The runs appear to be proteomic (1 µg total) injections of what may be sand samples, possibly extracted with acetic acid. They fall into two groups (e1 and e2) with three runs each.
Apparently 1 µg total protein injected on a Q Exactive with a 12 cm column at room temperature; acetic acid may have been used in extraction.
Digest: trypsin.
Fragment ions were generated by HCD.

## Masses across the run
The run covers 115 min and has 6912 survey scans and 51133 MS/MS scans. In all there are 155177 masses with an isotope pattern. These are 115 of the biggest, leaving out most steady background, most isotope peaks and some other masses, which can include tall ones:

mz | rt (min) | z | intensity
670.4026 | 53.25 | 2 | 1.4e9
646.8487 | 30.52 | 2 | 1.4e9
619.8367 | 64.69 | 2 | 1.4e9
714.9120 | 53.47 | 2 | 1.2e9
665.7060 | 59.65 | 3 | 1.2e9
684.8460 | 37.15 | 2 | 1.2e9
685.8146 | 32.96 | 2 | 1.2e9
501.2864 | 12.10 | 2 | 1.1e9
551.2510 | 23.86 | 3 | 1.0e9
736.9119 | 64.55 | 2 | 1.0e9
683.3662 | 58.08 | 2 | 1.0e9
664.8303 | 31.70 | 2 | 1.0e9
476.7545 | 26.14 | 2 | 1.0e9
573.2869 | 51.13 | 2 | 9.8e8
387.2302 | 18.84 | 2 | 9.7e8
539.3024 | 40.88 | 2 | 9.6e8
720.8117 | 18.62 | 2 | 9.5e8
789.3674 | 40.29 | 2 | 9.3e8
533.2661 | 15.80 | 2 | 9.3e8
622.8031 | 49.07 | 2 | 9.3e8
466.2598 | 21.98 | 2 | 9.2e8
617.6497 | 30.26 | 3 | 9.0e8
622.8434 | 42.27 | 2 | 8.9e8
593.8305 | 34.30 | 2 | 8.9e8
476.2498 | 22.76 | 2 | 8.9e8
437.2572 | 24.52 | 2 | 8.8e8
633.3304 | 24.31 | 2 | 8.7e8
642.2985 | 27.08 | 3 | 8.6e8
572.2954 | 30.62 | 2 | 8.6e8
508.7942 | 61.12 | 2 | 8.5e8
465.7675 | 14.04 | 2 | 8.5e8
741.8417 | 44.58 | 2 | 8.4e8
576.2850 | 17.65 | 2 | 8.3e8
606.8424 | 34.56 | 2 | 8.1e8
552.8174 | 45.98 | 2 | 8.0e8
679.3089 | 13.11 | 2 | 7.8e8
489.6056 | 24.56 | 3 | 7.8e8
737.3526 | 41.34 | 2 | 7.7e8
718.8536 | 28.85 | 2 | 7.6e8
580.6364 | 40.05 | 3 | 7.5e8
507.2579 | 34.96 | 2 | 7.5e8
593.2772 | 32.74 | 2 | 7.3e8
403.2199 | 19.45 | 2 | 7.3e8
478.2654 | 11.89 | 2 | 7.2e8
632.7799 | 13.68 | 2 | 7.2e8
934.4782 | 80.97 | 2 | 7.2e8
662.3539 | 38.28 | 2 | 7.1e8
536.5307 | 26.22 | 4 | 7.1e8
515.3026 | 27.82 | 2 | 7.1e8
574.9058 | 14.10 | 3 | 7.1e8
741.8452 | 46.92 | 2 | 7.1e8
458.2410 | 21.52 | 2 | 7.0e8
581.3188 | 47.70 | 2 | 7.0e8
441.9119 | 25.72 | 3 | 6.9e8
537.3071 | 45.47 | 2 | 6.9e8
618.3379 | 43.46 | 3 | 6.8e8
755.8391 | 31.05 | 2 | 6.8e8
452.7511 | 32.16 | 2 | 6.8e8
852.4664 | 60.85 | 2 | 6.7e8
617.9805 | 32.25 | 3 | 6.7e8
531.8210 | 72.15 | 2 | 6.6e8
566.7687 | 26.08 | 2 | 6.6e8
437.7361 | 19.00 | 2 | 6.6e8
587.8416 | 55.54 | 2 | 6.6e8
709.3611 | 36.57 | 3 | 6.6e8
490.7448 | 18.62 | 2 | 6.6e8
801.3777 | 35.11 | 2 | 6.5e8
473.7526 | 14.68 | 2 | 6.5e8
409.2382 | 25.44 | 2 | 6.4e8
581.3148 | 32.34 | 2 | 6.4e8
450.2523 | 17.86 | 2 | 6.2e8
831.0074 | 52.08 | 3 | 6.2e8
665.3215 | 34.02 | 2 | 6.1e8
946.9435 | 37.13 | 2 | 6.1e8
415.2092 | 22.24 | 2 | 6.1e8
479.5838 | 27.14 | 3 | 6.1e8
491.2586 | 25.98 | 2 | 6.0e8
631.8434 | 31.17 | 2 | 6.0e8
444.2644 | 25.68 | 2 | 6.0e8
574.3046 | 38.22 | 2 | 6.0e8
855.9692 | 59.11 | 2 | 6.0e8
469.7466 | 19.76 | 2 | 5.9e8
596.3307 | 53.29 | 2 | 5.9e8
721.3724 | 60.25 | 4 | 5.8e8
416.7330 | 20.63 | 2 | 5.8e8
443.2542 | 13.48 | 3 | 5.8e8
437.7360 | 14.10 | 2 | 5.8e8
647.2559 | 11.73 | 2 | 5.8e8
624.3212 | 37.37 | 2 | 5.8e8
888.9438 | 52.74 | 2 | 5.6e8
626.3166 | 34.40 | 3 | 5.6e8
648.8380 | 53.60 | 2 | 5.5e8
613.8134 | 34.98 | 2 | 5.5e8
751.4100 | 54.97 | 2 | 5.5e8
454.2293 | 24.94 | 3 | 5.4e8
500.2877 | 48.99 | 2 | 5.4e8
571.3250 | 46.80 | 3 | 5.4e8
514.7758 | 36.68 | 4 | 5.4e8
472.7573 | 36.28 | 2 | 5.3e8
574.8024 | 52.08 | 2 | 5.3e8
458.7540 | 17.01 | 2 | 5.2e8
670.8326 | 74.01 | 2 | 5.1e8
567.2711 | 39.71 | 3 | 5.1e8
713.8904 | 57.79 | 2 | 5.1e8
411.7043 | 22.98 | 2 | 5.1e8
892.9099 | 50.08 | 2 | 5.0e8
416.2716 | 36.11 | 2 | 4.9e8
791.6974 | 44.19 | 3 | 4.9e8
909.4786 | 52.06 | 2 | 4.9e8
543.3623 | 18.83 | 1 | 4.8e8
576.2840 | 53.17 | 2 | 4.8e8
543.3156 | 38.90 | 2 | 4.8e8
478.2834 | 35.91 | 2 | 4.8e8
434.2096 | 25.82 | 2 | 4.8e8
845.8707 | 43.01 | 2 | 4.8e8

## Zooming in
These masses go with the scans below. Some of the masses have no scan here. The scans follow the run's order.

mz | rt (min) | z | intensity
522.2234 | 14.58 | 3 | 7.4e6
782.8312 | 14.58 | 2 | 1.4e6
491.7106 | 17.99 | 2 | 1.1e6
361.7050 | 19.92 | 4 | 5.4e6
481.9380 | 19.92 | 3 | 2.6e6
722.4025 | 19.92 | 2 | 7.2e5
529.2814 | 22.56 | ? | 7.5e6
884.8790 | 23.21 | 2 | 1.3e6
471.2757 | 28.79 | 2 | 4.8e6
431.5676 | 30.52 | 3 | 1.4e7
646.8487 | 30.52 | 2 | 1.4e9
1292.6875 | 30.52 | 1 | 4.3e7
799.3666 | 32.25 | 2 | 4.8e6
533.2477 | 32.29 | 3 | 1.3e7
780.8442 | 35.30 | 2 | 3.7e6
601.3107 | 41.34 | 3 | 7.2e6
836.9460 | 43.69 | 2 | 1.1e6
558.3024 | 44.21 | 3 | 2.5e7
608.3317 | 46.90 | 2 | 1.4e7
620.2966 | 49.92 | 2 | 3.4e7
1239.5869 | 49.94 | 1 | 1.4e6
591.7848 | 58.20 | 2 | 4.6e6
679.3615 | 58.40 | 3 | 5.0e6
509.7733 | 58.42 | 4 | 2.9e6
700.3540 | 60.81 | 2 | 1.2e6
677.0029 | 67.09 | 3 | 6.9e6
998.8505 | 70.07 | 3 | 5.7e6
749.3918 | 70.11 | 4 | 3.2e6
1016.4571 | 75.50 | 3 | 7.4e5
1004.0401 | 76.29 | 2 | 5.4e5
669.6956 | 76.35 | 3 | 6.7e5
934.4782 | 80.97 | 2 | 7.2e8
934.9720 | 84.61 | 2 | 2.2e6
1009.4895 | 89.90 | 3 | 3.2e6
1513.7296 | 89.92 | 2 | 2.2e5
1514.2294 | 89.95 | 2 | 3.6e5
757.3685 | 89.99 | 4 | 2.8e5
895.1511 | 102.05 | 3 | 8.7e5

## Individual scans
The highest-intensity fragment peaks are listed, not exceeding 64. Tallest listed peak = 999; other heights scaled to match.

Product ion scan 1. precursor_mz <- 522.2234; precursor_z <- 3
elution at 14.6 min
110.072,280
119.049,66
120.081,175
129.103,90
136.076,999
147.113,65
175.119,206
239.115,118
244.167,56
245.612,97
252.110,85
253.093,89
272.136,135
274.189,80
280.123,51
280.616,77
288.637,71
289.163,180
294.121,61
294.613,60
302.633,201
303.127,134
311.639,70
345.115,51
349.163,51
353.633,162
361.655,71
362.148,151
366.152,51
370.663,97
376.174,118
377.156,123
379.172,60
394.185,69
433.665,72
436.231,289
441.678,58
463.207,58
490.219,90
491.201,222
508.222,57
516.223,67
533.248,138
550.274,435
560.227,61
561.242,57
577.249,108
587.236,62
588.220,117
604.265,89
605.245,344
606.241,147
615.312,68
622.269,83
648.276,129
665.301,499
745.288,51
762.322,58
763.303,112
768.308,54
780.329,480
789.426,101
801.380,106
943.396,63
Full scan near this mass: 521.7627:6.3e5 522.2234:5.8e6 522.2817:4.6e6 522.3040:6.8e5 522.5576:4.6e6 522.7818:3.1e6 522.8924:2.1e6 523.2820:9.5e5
Explained peaks:
136.076	imm Y
665.301	y5
780.329	y6
550.274	y4
605.245	b5-17
436.231	y3
110.072	imm H
491.201	b4-17
175.119	y1
302.633	b5-18(2+)
289.163	y2
120.081	imm F
533.248	y4-17
272.136	y2-17
303.127	b5-17(2+)
648.276	y5-17
377.156	b3-17
239.115	b2-18
376.174	b3-18
763.303	y6-17
245.612	b4-18(2+)
490.219	b4-18
604.265	b5-18
252.110	HN internal
622.269	b5
311.639	b5(2+)
394.185	b3
516.223	precursor-18(3+)
943.396	y7
762.322	y6-18
441.678	b7-18(2+)
508.222	b4
768.308	b6-17
366.152	HNN internal
Top hit: QQHNNYDDNFNR
Reliability: confident, 99%

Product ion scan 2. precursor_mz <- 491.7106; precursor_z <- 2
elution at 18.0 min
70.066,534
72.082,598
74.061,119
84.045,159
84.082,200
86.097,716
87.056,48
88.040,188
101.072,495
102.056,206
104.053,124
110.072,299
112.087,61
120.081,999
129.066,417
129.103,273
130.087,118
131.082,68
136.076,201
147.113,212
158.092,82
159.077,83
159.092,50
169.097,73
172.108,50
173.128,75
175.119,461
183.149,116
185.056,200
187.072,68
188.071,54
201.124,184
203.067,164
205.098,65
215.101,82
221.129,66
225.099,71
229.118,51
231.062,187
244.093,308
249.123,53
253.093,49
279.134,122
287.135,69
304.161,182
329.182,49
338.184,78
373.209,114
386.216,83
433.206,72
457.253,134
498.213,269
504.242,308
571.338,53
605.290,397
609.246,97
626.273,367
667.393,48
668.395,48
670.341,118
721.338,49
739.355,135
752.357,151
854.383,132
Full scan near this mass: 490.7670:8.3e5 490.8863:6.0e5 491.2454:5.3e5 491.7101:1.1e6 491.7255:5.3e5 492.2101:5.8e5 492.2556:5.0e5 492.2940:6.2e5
Explained peaks:
120.081	imm F
175.119	y1
605.290	y5
504.242	y4
102.056	imm E
88.040	a1
231.062	b2
304.161	y2
203.067	a2
84.045	imm E-18
752.357	y6
74.061	imm T
158.092	y1-17
433.206	y3
287.135	y2-17
112.087	imm R-17
Top hit: DDFTAEER
Reliability: confident, 99%
Apparently also in the isolation window: GADLQC[Carbamidomethyl]YR, 2+, precursor 491.73. Ions: b2 129.066, b3 244.093, y2 338.184, y3 498.213, y4 626.273, y5 739.355, y6 854.383

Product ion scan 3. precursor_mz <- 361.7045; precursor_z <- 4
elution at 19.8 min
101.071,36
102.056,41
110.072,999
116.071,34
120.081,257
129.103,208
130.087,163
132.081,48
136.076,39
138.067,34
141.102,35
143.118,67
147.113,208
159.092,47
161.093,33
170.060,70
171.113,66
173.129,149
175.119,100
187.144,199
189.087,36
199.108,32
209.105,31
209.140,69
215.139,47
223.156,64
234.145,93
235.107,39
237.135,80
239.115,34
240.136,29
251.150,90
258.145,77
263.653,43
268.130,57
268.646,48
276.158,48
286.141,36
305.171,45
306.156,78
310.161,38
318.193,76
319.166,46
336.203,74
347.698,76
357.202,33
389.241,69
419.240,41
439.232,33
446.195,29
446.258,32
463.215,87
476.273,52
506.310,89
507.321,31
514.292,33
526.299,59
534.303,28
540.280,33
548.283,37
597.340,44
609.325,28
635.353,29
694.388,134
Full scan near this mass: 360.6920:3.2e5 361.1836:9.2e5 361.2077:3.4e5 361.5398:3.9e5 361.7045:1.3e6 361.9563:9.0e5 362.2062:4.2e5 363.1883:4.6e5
Explained peaks:
110.072	imm H
129.103	y1-18
147.113	y1
187.144	TI-28 internal
130.087	y1-17
694.388	y6
251.150	LH internal
306.156	PAH internal
258.145	a3
347.698	y6(2+)
389.241	y3
171.113	a2
223.156	LH-28 internal
526.299	y4
268.130	b3-18
268.646	b5(2+)
276.158	y2
215.139	TI internal
319.166	b6(2+)
597.340	y5
263.653	y4(2+)
102.056	imm E
419.240	IPAH internal
310.161	b6-18(2+)
548.283	PAHIE internal
286.141	b3
189.087	TS internal
239.115	HT internal
439.232	TSLH internal
357.202	precursor-18(4+)
514.292	y9-18(2+)
161.093	TS-28 internal
199.108	b2
209.105	AH internal
Top hit: PTSLHTIPAHIEK
Reliability: confident, 99%

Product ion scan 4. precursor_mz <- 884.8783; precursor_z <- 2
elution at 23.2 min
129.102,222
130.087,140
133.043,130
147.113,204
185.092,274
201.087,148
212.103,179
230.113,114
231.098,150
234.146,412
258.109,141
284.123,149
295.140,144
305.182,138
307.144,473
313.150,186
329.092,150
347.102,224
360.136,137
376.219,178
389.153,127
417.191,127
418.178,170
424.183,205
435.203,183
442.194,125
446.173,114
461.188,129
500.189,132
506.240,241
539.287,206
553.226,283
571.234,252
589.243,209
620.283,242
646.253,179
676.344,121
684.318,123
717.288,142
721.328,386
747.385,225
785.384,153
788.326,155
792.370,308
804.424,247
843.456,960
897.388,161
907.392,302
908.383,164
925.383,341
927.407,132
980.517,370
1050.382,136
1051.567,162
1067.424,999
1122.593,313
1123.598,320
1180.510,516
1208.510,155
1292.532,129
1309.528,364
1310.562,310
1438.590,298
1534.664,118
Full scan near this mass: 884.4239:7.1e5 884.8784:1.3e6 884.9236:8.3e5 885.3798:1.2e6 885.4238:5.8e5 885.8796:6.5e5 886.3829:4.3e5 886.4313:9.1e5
Explained peaks:
1067.424	y9
1180.510	y10
307.144	y2
721.328	y6
792.370	y7
907.392	y8
1438.590	y12
571.234	b6-18
620.283	y5
506.240	y4
347.102	C[Carbamidomethyl]DA internal
129.102	y1-18
589.243	b6
147.113	y1
313.150	b4-18
435.203	y3
212.103	b3-18
418.178	y3-17
231.098	TE internal
130.087	y1-17
360.136	AQC[Carbamidomethyl] internal
133.043	imm C(cam)
1292.532	y11-17
461.188	TTEE internal
417.191	y3-18
442.194	b5-18
684.318	b7-18
230.113	b3
Top hit: AGTTEEIC[Carbamidomethyl]DATNAQC[Carbamidomethyl]K
Reliability: confident, 99%
Apparently also in the isolation window: AEGC[Carbamidomethyl]EVAAHPADIAAASK, 2+, precursor 884.42. Ions: b2 201.087, y2 234.146, b3 258.109, y3 305.182, y4 376.219, b6 646.253, b7 717.288, b8 788.326, y9 843.456, b9 925.383, y10 980.517, y12 1122.593

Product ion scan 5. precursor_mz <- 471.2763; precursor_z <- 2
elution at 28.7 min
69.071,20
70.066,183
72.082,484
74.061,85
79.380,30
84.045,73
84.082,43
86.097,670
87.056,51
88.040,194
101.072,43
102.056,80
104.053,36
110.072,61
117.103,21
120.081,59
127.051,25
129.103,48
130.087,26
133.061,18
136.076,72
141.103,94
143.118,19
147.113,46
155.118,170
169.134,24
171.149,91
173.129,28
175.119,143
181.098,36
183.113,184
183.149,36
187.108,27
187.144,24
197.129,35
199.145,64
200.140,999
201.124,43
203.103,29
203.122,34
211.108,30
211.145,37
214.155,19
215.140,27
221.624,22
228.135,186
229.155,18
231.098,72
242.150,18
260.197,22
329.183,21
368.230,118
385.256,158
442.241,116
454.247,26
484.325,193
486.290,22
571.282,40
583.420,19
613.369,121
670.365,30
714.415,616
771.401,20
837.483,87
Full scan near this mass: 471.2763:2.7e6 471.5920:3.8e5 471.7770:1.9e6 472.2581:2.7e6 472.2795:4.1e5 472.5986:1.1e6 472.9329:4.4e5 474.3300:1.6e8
Explained peaks:
200.140	a2
86.097	imm L/I
714.415	y6
72.082	imm V
484.325	y4
228.135	b2
70.066	imm P
385.256	y3
175.119	y1
613.369	y5
368.230	y3-17
74.061	imm T
102.056	imm E
84.045	imm E-18
231.098	TE internal
87.056	a1
211.145	PL internal
183.149	PL-28 internal
197.129	VP internal
211.108	b2-17
203.103	TE-28 internal
215.140	IT internal
169.134	VP-28 internal
187.144	IT-28 internal
329.183	b3
Top hit: NITEVPLR
Reliability: confident, 99%

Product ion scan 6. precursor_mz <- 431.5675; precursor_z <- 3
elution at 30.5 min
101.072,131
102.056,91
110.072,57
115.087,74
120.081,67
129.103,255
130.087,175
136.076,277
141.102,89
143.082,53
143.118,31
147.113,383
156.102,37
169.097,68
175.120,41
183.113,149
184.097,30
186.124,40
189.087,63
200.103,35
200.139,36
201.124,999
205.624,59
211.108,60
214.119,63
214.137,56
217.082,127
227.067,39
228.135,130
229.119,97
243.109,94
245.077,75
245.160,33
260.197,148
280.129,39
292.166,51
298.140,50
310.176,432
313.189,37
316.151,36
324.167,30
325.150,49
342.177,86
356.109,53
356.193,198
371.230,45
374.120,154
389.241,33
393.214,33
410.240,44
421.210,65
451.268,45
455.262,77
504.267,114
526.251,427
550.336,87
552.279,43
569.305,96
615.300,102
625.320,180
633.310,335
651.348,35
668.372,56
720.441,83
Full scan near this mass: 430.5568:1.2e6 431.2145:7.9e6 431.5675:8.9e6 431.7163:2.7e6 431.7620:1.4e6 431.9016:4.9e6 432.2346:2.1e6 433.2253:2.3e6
Explained peaks:
310.176	y2
526.251	y4
147.113	y1
136.076	imm Y
129.103	y1-18
356.193	b3
625.320	y5
130.087	y1-17
101.072	imm Q
228.135	b2
569.305	b5
102.056	imm E
342.177	NQV internal
455.262	b4
421.210	y3-18
211.108	b2-17
668.372	b6
292.166	y2-18
298.140	VSE-18 internal
552.279	b5-17
313.189	VNV internal
200.139	a2
316.151	VSE internal
651.348	b6-17
Top hit: LNQVNVVSEYK
Reliability: confident, 99%

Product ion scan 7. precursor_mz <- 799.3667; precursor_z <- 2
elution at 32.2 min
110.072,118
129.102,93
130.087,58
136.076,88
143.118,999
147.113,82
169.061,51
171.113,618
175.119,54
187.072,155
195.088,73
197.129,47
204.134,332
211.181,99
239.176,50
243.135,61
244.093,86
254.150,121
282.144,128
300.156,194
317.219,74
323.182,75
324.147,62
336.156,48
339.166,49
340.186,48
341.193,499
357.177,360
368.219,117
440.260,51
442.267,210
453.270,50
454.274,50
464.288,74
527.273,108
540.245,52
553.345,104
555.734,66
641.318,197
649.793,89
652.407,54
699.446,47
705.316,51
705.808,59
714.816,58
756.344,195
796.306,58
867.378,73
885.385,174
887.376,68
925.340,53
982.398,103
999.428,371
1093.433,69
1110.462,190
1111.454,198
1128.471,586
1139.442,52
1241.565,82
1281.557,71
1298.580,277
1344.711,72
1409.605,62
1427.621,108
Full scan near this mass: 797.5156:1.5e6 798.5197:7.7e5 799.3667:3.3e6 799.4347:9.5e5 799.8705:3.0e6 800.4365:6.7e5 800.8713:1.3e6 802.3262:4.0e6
Explained peaks:
143.118	a2
171.113	b2
1128.471	y9
341.193	y3
999.428	y8
357.177	b4
204.134	y2
1298.580	y11
1111.454	y9-17
641.318	y5
756.344	y6
300.156	b3
1110.462	y9-18
885.385	y7
187.072	EG internal
282.144	b3-18
110.072	imm H
1427.621	y12
527.273	y4
982.398	y8-17
129.102	y1-18
649.793	y11(2+)
244.093	EN internal
1241.565	y10
147.113	y1
323.182	y3-18
195.088	HG internal
867.378	y7-18
1281.557	y11-17
555.734	y9-18(2+)
1409.605	y12-18
324.147	WH internal
243.135	IE internal
130.087	y1-17
169.061	EG-18 internal
339.166	b4-18
Top hit: GIEGIENEDNWHGK
Reliability: confident, 99%

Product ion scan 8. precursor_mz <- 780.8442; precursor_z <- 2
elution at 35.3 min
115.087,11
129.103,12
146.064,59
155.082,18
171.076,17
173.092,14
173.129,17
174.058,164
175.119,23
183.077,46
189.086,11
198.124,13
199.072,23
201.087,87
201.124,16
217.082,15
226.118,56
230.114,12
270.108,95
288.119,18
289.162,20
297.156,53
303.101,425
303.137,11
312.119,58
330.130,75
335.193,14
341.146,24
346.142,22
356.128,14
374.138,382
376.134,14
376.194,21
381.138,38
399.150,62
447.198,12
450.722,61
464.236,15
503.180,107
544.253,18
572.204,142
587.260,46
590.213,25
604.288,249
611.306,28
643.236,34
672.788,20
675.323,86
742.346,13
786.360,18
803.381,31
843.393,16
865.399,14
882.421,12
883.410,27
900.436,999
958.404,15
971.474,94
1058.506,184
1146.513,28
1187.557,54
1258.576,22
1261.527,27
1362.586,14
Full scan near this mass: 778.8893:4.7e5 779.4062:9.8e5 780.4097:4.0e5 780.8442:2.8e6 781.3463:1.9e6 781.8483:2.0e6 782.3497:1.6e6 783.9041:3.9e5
Explained peaks:
900.436	y9
303.101	b2
374.138	b3
604.288	y6
1058.506	y11
174.058	b1
572.204	b5-18
503.180	b4
270.108	AES-18 internal
971.474	y10
201.087	EA internal
675.323	y7
330.130	EAE internal
450.722	y9(2+)
146.064	a1
312.119	EAE-18 internal
226.118	PQ internal
1187.557	y12
297.156	APQ internal
183.077	EA-18 internal
587.260	y6-17
643.236	b6-18
803.381	y8
883.410	y9-17
590.213	b5
199.072	ES-18 internal
175.119	y1
346.142	a3
1258.576	y13
376.194	y4
289.162	y3
786.360	y8-17
288.119	AES internal
217.082	ES internal
356.128	b3-18
173.092	EA-28 internal
198.124	PQ-28 internal
882.421	y9-18
189.086	ES-28 internal
Top hit: [Acetyl]-MEAESAPQAPMSGGR
Reliability: confident, 99%

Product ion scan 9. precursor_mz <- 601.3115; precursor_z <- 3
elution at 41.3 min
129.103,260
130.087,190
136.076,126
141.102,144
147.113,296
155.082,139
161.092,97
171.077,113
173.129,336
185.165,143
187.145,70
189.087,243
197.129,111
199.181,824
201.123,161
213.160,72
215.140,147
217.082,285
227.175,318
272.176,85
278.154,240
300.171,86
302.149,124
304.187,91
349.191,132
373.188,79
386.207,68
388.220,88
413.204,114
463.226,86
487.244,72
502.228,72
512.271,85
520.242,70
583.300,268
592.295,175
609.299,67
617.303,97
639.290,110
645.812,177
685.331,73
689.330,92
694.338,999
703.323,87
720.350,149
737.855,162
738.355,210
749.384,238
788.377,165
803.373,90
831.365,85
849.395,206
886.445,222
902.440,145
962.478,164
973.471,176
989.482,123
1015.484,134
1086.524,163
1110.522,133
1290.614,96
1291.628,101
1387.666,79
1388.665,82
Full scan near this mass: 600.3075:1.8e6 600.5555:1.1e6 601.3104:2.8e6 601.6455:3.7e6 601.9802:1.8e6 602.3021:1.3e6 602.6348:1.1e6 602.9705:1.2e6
Explained peaks:
694.338	y13(2+)
199.181	a2
227.175	b2
147.113	y1
129.103	y1-18
189.087	TS internal
278.154	y2
749.384	y7
886.445	y8
738.355	y14(2+) M+1
130.087	y1-17
645.812	y12(2+)
788.377	y15(2+)
1086.524	y10
737.855	y14(2+)
215.140	LT internal
155.082	PG internal
1015.484	y9
349.191	y3
302.149	PGF internal
171.077	TS-18 internal
197.129	LT-18 internal
639.290	PGFAEH internal
1291.628	y12 M+1
161.092	TS-28 internal
617.303	y11(2+)
1290.614	y12
1388.665	y13 M+1
373.188	PGFA internal
1387.666	y13
685.331	y13-18(2+)
502.228	PGFAE internal
187.145	LT-28 internal
Top hit: ILTSPGFAEHGETLAMK
Reliability: confident, 99%

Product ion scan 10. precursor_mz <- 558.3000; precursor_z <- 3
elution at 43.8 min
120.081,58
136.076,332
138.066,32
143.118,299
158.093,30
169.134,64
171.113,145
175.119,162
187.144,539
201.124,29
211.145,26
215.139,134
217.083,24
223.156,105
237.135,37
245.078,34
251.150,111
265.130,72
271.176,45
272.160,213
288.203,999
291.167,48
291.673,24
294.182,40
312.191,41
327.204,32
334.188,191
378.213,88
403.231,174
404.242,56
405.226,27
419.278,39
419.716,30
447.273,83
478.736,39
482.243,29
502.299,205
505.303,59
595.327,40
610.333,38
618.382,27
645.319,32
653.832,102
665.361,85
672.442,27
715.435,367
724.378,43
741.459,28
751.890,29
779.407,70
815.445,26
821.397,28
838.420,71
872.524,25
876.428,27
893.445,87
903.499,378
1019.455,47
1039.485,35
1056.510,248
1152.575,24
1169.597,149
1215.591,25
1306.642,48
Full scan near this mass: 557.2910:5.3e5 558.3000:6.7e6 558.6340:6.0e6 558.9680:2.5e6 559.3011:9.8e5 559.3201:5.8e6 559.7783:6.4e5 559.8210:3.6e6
Explained peaks:
288.203	y2
136.076	imm Y
143.118	a2
1056.510	y8
502.299	y4
334.188	PVH internal
403.231	y3
175.119	y1
1169.597	y9
171.113	b2
251.150	HL internal
223.156	HL-28 internal
653.832	y10(2+)
893.445	y7
665.361	y5
447.273	PVHL internal
779.407	y6
1306.642	y10
271.176	y2-17
724.378	PVHLYN internal
610.333	PVHLY internal
237.135	VH internal
1039.485	y8-17
645.319	y10-17(2+)
158.093	y1-17
751.890	y12(2+)
405.226	APVH internal
876.428	y7-17
1152.575	y9-17
Top hit: VAPVHLYNNYVDIR
Reliability: confident, 99%

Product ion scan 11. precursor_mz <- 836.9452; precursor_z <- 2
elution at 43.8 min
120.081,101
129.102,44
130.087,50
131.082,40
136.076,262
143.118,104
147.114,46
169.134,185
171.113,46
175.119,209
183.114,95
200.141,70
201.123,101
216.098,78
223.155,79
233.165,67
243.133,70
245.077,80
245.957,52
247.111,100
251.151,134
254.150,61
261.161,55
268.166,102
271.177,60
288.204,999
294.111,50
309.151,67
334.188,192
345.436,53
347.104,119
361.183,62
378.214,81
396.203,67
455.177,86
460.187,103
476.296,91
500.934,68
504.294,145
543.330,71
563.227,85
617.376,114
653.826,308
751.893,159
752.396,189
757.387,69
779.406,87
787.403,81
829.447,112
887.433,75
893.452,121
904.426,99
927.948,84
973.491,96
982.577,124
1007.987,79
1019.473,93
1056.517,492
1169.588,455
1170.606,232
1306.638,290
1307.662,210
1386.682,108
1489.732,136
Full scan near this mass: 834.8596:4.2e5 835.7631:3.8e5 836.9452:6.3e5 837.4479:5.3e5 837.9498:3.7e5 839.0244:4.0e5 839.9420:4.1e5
Same neutral mass as scan 10, in a different charge state and at about the same time. Recurring here: that scan's y1, y2, y6, y7, y8, y9, y10(2+) and y12(2+).
Explained peaks:
288.204	y2
1056.517	y8
1169.588	y9
653.826	y10(2+)
136.076	imm Y
175.119	y1
334.188	PVH internal
752.396	y12(2+) M+1
751.893	y12(2+)
504.294	b5
251.151	HL internal
893.452	y7
617.376	b6
143.118	a2
268.166	b3
476.296	a5
779.406	y6
787.403	y13(2+)
223.155	HL-28 internal
271.177	y2-17
171.113	b2
Top hit: VAPVHLYNNYVDIR
Reliability: confident, 99%

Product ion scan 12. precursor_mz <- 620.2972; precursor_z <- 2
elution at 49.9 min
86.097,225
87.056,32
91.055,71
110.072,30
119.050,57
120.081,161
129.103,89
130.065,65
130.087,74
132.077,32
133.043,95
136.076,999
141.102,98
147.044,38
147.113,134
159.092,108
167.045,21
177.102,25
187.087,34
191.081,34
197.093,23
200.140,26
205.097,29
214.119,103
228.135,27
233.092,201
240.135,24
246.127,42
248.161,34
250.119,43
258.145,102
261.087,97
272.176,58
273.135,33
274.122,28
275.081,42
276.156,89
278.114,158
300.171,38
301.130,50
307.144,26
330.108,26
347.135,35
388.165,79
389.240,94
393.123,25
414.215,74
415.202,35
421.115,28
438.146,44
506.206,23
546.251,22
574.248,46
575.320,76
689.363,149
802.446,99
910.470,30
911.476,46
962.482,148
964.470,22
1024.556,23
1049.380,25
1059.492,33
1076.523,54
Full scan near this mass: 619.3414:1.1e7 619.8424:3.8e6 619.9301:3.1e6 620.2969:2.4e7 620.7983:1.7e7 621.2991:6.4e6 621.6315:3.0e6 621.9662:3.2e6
Explained peaks:
136.076	imm Y
86.097	imm L/I
278.114	b2
689.363	y5
962.482	y7
147.113	y1
159.092	imm W
258.145	y2-18
802.446	y6
261.087	b2-17
133.043	imm C(cam)
389.240	y3
129.103	y1-18
276.156	y2
388.165	NC[Carbamidomethyl]L internal
575.320	y4
130.087	y1-17
414.215	LNW internal
272.176	WL-28 internal
1076.523	y8
301.130	NW internal
574.248	C[Carbamidomethyl]LNW internal
438.146	b3
250.119	a2
275.081	NC[Carbamidomethyl] internal
246.127	C[Carbamidomethyl]L-28 internal
300.171	WL internal
1059.492	y8-17
273.135	NW-28 internal
87.056	imm N
421.115	b3-17
274.122	C[Carbamidomethyl]L internal
228.135	LN internal
200.140	LN-28 internal
Top hit: YNC[Carbamidomethyl]LNWLEK
Reliability: confident, 99%

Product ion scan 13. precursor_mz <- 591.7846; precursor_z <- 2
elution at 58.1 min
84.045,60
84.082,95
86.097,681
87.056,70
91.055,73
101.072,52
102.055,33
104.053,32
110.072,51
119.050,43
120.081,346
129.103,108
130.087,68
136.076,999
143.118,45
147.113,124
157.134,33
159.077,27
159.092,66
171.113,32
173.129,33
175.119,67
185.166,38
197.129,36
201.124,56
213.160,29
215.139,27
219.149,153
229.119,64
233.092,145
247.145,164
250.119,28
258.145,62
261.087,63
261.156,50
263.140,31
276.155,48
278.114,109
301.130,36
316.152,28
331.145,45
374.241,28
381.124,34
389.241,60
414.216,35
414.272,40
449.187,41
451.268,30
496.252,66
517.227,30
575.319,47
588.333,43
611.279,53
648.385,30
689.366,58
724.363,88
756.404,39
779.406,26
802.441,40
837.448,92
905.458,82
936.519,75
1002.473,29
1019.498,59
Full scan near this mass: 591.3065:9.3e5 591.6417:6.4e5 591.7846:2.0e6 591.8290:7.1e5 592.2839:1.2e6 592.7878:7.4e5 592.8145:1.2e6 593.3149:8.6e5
Against scan 12, this peptide measures about 57.03 Da lighter. Shared peaks include scan 12's b2, y1, y2, y3, y4, y5 and y6. Shifted by that mass: that scan's b3 to 381.124, y7 to 905.458, y8 to 1019.498.
Explained peaks:
136.076	imm Y
86.097	imm L/I
147.113	y1
278.114	b2
129.103	y1-18
84.082	imm K-17
905.458	y7
87.056	imm N
130.087	y1-17
159.092	imm W
261.087	b2-17
258.145	y2-18
84.045	imm E-18
389.241	y3
1019.498	y8
689.366	y5
276.155	y2
575.319	y4
331.145	NCL internal
802.441	y6
301.130	NW internal
414.216	LNW internal
381.124	b3
102.055	imm E
517.227	CLNW internal
1002.473	y8-17
250.119	a2
Top hit: YNCLNWLEK
Reliability: confident, 99%

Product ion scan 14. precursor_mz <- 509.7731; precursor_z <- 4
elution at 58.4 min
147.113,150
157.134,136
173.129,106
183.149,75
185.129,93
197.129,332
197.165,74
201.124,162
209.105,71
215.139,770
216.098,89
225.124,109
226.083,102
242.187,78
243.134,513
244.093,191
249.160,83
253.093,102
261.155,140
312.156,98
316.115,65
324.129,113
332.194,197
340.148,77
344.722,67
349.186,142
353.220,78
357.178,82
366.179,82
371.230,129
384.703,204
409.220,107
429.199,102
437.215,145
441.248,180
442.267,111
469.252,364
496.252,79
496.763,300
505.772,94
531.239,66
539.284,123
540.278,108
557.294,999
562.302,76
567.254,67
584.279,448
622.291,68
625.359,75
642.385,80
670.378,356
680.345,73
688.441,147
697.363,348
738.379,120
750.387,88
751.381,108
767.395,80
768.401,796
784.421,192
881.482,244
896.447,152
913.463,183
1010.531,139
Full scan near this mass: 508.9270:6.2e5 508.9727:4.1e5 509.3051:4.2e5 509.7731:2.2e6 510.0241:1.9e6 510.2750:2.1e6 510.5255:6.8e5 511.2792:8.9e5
Explained peaks:
557.294	b5
768.401	y7
215.139	LE-28 internal
243.134	LE internal
584.279	y5
469.252	y4
670.378	b6
697.363	y6
496.763	y9-18(2+)
881.482	y8
384.703	y7(2+)
332.194	y3
784.421	b7
244.093	NE internal
913.463	b8
441.248	y8(2+)
147.113	y1
437.215	ALDH internal
349.186	y6(2+)
261.155	y2
1010.531	y9
157.134	IA-28 internal
371.230	b3
539.284	b5-18
324.129	DHA internal
442.267	b4
225.124	LE-18 internal
751.381	y7-17
226.083	NE-18 internal
429.199	LEAD internal
253.093	DH internal
505.772	y9(2+)
185.129	IA internal
216.098	NE-28 internal
750.387	y7-18
357.178	INE internal
366.179	LDH internal
642.385	a6
767.395	b7-17
353.220	b3-18
242.187	b2
209.105	HA internal
567.254	y5-17
316.115	EAD internal
Top hit: KLEADINELEIALDHANK
Reliability: confident, 99%

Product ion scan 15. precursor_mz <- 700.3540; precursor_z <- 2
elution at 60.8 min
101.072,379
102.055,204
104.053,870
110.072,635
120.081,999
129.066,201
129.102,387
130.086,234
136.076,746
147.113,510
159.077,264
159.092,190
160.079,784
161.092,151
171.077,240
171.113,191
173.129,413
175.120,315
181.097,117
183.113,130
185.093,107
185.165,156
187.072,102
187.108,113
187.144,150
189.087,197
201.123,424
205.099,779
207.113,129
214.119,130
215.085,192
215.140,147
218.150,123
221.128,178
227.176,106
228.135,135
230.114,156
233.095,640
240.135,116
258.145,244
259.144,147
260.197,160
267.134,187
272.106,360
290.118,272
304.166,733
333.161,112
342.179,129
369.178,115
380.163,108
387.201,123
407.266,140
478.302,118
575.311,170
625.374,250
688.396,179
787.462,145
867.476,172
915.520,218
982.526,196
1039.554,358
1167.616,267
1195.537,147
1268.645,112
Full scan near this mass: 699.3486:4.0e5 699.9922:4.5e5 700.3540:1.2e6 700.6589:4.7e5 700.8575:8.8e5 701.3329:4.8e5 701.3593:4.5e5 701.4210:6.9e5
Explained peaks:
120.081	imm F
104.053	imm M
205.099	a2
233.095	b2
147.113	y1
129.102	y1-18
272.106	b3-18
1039.554	y11
290.118	b3
1167.616	y13
625.374	y5
130.086	y1-17
982.526	y10
215.085	b2-18
575.311	y13-18(2+)
260.197	y2
230.114	TGA internal
407.266	y3
478.302	y4
Top hit: MTGAGGGGSVFAFLK
Reliability: confident, 99%

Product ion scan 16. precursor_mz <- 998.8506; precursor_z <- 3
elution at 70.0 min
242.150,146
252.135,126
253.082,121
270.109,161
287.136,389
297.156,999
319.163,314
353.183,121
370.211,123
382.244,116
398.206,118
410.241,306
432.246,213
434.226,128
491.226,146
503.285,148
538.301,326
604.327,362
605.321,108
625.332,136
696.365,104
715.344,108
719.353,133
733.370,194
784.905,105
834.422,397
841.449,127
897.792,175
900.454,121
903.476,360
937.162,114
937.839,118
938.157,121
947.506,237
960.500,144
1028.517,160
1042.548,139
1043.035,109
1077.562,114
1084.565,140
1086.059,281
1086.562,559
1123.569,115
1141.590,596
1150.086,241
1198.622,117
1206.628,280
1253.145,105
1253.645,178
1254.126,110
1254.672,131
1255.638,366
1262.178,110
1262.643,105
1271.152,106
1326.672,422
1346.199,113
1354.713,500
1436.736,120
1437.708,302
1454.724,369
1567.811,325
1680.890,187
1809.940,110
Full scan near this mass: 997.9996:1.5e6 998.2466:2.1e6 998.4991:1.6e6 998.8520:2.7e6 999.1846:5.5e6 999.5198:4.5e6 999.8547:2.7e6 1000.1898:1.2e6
Explained peaks:
297.156	PAQ internal
1141.590	y11
1086.562	y20(2+) M+1
1354.713	y25(2+)
1326.672	y13
834.422	y8
287.136	b3
1454.724	y14
1255.638	y12
604.327	y6
903.476	y25(3+)
538.301	PAQLQ internal
1567.811	y15
319.163	y3
410.241	PAQL internal
1437.708	y14-17
1086.059	y20(2+)
1206.628	y22(2+)
1150.086	y21(2+)
947.506	y9
432.246	y4
733.370	y7
1680.890	y16
270.109	b3-17
503.285	y5
491.226	QSFQ internal
242.150	QL internal
960.500	y18-17(2+)
1084.565	y10
1042.548	y19(2+)
625.332	PAQLQS internal
719.353	y14-17(2+)
370.211	QLQ internal
1436.736	y14-18
398.206	TPAQ internal
1123.569	y11-18
1077.562	y20-17(2+)
937.162	y26(3+)
1346.199	y25-17(2+)
696.365	b7
Top hit: NATPAQLQSFQQLIQANGHLTETALDGK
Reliability: confident, 99%

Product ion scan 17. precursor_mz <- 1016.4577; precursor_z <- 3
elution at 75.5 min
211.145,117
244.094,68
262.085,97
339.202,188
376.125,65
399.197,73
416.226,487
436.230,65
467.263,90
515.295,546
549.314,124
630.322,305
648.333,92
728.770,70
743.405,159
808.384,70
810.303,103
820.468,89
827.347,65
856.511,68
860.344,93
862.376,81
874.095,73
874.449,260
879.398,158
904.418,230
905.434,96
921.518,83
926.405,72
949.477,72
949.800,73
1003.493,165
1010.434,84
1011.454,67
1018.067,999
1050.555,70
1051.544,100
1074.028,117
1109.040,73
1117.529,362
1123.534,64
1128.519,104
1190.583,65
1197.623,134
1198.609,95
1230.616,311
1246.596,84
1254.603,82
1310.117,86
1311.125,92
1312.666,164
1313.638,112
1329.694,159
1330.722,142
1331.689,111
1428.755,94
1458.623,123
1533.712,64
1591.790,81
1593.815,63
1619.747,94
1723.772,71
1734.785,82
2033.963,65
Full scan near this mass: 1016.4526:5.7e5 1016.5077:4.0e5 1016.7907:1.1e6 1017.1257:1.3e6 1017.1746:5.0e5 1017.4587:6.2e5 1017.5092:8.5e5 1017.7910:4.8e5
Explained peaks:
515.295	y5
416.226	y4
1117.529	y10
1230.616	y11
630.322	y6
874.449	y8
1003.493	y9
1312.666	y12-17
743.405	y7
1329.694	y12
810.303	b13(2+)
262.085	b2
1428.755	y13
399.197	y4-17
728.770	b12(2+)
244.094	NE internal
827.347	PDHWQY internal
376.125	b3
Top hit: C[Carbamidomethyl]TNC[Carbamidomethyl]GEAPDHWQYVVLNEMLDVPGSR
Reliability: confident, 99%

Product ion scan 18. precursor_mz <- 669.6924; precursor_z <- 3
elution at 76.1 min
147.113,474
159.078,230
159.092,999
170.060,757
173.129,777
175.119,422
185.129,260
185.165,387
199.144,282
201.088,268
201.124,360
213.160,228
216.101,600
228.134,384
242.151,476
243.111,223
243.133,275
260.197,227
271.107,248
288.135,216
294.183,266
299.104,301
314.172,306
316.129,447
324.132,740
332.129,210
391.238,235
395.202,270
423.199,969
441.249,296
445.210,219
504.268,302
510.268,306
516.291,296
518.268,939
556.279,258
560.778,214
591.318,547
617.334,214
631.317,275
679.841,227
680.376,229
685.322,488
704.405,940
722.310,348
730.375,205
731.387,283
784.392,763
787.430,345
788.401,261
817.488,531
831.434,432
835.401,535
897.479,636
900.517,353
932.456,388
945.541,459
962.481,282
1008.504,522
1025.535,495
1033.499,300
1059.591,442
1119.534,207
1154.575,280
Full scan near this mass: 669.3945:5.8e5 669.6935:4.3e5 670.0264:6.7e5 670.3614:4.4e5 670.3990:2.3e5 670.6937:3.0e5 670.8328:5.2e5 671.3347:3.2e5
Explained peaks:
423.199	b4
704.405	y6
324.132	b3
591.318	y5
835.401	b8
817.488	y7
242.151	GAI internal
147.113	y1
945.541	y9
1059.591	y10
722.310	b7
314.172	LAE internal
395.202	a4
391.238	y3
159.078	a2
260.197	y2
243.111	NGA internal
445.210	LAEM internal
332.129	AEM internal
1119.534	b11
Top hit: GEHVPDSILNGAILAEMLK
Reliability: confident, 99%

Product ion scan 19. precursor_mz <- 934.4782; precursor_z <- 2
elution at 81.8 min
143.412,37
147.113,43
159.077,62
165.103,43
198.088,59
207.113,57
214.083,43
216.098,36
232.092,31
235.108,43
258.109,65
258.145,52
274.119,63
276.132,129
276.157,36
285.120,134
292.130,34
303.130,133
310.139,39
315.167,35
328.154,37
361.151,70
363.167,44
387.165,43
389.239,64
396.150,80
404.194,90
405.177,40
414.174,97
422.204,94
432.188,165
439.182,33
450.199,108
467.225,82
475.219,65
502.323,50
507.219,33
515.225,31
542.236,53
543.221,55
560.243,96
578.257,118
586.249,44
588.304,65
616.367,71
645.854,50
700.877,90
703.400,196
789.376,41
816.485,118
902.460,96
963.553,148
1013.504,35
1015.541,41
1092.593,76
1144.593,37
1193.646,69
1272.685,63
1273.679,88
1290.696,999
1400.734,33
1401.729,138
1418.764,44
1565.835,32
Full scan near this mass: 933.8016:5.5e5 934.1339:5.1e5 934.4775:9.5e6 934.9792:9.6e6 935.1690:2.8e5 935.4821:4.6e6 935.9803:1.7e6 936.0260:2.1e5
Explained peaks:
1290.696	y11
703.400	y6
432.188	b5-18
963.553	y8
1401.729	y12-17
285.120	b4-18
303.130	b4
816.485	y7
578.257	b6
450.199	b5
560.243	b6-18
422.204	a5
700.877	y12-18(2+)
1273.679	y11-17
1092.593	y9
616.367	y5
1193.646	y10
588.304	PTEFL internal
475.219	PTEF internal
389.239	y3
1272.685	y11-18
274.119	GSF-18 internal
159.077	b2
198.088	b3-18
207.113	SF-28 internal
258.145	y2-18
645.854	y11(2+)
502.323	y4
363.167	SFQ internal
1418.764	y12
235.108	SF internal
147.113	y1
214.083	SGS-18 internal
216.098	b3
276.157	y2
315.167	LSN internal
292.130	GSF internal
1400.734	y12-18
1565.835	y13
232.092	SGS internal
Top hit: ASGSFQPTEFLSNLLEK
Reliability: confident, 99%

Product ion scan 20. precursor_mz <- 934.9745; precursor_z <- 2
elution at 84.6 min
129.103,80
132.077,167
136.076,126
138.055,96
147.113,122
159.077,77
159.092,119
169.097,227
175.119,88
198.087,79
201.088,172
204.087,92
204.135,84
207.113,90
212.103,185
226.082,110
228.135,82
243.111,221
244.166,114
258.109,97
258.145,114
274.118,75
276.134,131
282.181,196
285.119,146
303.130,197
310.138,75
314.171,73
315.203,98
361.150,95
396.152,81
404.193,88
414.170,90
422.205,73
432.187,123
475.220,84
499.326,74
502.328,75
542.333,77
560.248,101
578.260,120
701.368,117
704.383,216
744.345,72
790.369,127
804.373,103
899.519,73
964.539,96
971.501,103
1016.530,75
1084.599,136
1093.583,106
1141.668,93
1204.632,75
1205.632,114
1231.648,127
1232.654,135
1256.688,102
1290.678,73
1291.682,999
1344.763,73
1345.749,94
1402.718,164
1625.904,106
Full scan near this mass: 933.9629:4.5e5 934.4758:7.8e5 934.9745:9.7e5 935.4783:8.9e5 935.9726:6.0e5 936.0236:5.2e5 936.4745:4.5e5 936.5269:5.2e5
Against scan 19, the neutral mass is about 0.99 Da heavier. The peaks in common include scan 19's b2, b4, b6, y1 and y4. Moved by the same mass: that scan's y6 to 704.383, y8 to 964.539, y9 to 1093.583, y11 to 1291.682.
Explained peaks:
1291.682	y11
704.383	y6
303.130	b4
1402.718	y12-17
285.119	b4-18
432.187	b5-18
147.113	y1
578.260	b6
701.368	y12-18(2+)
258.145	y2-18
1093.583	y9
560.248	b6-18
964.539	y8
475.220	PTEF internal
129.103	y1-18
198.087	b3-18
159.077	b2
502.328	y4
Top hit: ASGSFQPTEFLSN[Deamidated]LLEK
Reliability: confident, 98%

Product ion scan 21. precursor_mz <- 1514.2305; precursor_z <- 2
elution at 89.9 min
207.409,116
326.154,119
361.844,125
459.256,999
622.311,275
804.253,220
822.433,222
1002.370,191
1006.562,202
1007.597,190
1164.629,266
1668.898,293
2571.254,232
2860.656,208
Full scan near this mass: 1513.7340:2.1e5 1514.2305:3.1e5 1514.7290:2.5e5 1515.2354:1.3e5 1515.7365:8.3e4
Explained peaks:
459.256	y4
622.311	y5
1164.629	y11
822.433	y7
1006.562	y9
Top hit: AINSAPSDGGC[Carbamidomethyl]DDVVFSAVASALSLYPTNK via the M+1 peak
Reliability: tentative, 60%

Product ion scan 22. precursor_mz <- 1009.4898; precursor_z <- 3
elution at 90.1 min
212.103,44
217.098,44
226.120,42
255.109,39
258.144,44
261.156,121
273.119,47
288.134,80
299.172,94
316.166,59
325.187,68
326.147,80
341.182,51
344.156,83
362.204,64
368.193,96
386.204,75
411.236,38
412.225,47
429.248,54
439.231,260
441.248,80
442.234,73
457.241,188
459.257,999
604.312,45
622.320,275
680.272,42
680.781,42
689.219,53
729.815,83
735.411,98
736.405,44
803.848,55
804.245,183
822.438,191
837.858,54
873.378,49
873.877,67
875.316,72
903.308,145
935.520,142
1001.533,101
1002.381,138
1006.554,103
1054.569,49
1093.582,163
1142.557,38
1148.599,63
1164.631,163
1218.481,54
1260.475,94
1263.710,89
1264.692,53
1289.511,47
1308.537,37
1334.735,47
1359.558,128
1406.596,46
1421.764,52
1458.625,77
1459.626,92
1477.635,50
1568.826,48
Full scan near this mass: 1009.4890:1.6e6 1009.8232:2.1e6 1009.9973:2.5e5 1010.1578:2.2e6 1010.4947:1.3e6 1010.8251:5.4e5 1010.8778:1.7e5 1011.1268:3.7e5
Explained peaks:
459.257	y4
622.320	y5
439.231	b5-18
822.438	y7
457.241	b5
1164.631	y11
1093.582	y10
935.520	y8
1359.558	b14
261.156	y2
1006.554	y9
735.411	y6
368.193	b4-18
1260.475	b13
299.172	b3
1459.626	b15 M+1
1263.710	y12
441.248	y4-18
1458.625	b15
386.204	b4
442.234	y4-17
362.204	y3
429.248	a5
1421.764	y14
1568.826	y15
273.119	NSA internal
1334.735	y13
604.312	y5-18
258.144	SAV internal
255.109	NSA-18 internal
Top hit: AINSAPSDGGC[Carbamidomethyl]DDVVFSAVASALSLYPTNK
Reliability: confident, 99%

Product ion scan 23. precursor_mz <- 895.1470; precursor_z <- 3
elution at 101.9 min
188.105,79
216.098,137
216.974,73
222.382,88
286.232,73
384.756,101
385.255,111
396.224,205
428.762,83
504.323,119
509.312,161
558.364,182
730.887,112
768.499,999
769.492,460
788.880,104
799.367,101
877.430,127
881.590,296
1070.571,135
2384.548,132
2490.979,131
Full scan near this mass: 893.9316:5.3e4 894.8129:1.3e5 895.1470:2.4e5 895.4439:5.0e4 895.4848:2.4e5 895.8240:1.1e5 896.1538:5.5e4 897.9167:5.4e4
Explained peaks:
768.499	b7
881.590	b8
385.255	b7(2+) M+1
384.756	b7(2+)
Top hit: LEVKKVAIVDFDYHAGNGTYQSVK via the M+2 peak
Reliability: doubtful, 30%

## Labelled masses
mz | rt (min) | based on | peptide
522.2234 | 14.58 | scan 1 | QQHNNYDDNFNR
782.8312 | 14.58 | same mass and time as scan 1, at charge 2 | QQHNNYDDNFNR
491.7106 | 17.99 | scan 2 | DDFTAEER
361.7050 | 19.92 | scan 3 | PTSLHTIPAHIEK
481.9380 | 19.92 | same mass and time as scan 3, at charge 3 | PTSLHTIPAHIEK
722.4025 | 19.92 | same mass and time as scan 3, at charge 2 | PTSLHTIPAHIEK
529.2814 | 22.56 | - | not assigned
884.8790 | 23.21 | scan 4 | AGTTEEIC[Carbamidomethyl]DATNAQC[Carbamidomethyl]K
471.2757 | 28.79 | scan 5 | NITEVPLR
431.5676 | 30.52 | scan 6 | LNQVNVVSEYK
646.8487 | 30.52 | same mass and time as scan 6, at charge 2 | LNQVNVVSEYK
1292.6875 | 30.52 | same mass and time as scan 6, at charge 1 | LNQVNVVSEYK
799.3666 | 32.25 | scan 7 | GIEGIENEDNWHGK
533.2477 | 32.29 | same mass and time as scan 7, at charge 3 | GIEGIENEDNWHGK
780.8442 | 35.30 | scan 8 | [Acetyl]-MEAESAPQAPMSGGR
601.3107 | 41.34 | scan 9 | ILTSPGFAEHGETLAMK
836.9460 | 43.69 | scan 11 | VAPVHLYNNYVDIR
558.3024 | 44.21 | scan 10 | VAPVHLYNNYVDIR
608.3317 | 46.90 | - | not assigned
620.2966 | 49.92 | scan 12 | YNC[Carbamidomethyl]LNWLEK
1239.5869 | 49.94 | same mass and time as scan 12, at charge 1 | YNC[Carbamidomethyl]LNWLEK
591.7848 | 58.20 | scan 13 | YNCLNWLEK
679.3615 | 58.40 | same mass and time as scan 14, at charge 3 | KLEADINELEIALDHANK
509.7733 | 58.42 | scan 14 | KLEADINELEIALDHANK
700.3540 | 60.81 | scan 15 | MTGAGGGGSVFAFLK
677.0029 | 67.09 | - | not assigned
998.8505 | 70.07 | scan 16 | NATPAQLQSFQQLIQANGHLTETALDGK
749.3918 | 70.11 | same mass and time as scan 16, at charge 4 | NATPAQLQSFQQLIQANGHLTETALDGK
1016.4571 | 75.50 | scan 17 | C[Carbamidomethyl]TNC[Carbamidomethyl]GEAPDHWQYVVLNEMLDVPGSR
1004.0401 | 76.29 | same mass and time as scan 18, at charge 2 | GEHVPDSILNGAILAEMLK
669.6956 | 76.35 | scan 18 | GEHVPDSILNGAILAEMLK
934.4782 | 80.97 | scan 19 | ASGSFQPTEFLSNLLEK
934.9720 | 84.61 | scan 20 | ASGSFQPTEFLSN[Deamidated]LLEK
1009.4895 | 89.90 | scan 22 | AINSAPSDGGC[Carbamidomethyl]DDVVFSAVASALSLYPTNK
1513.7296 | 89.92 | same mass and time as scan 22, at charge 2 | AINSAPSDGGC[Carbamidomethyl]DDVVFSAVASALSLYPTNK
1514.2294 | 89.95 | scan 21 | AINSAPSDGGC[Carbamidomethyl]DDVVFSAVASALSLYPTNK via the M+1 peak (uncertain)
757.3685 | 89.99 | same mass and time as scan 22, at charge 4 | AINSAPSDGGC[Carbamidomethyl]DDVVFSAVASALSLYPTNK
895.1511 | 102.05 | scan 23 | LEVKKVAIVDFDYHAGNGTYQSVK via the M+2 peak (only a guess)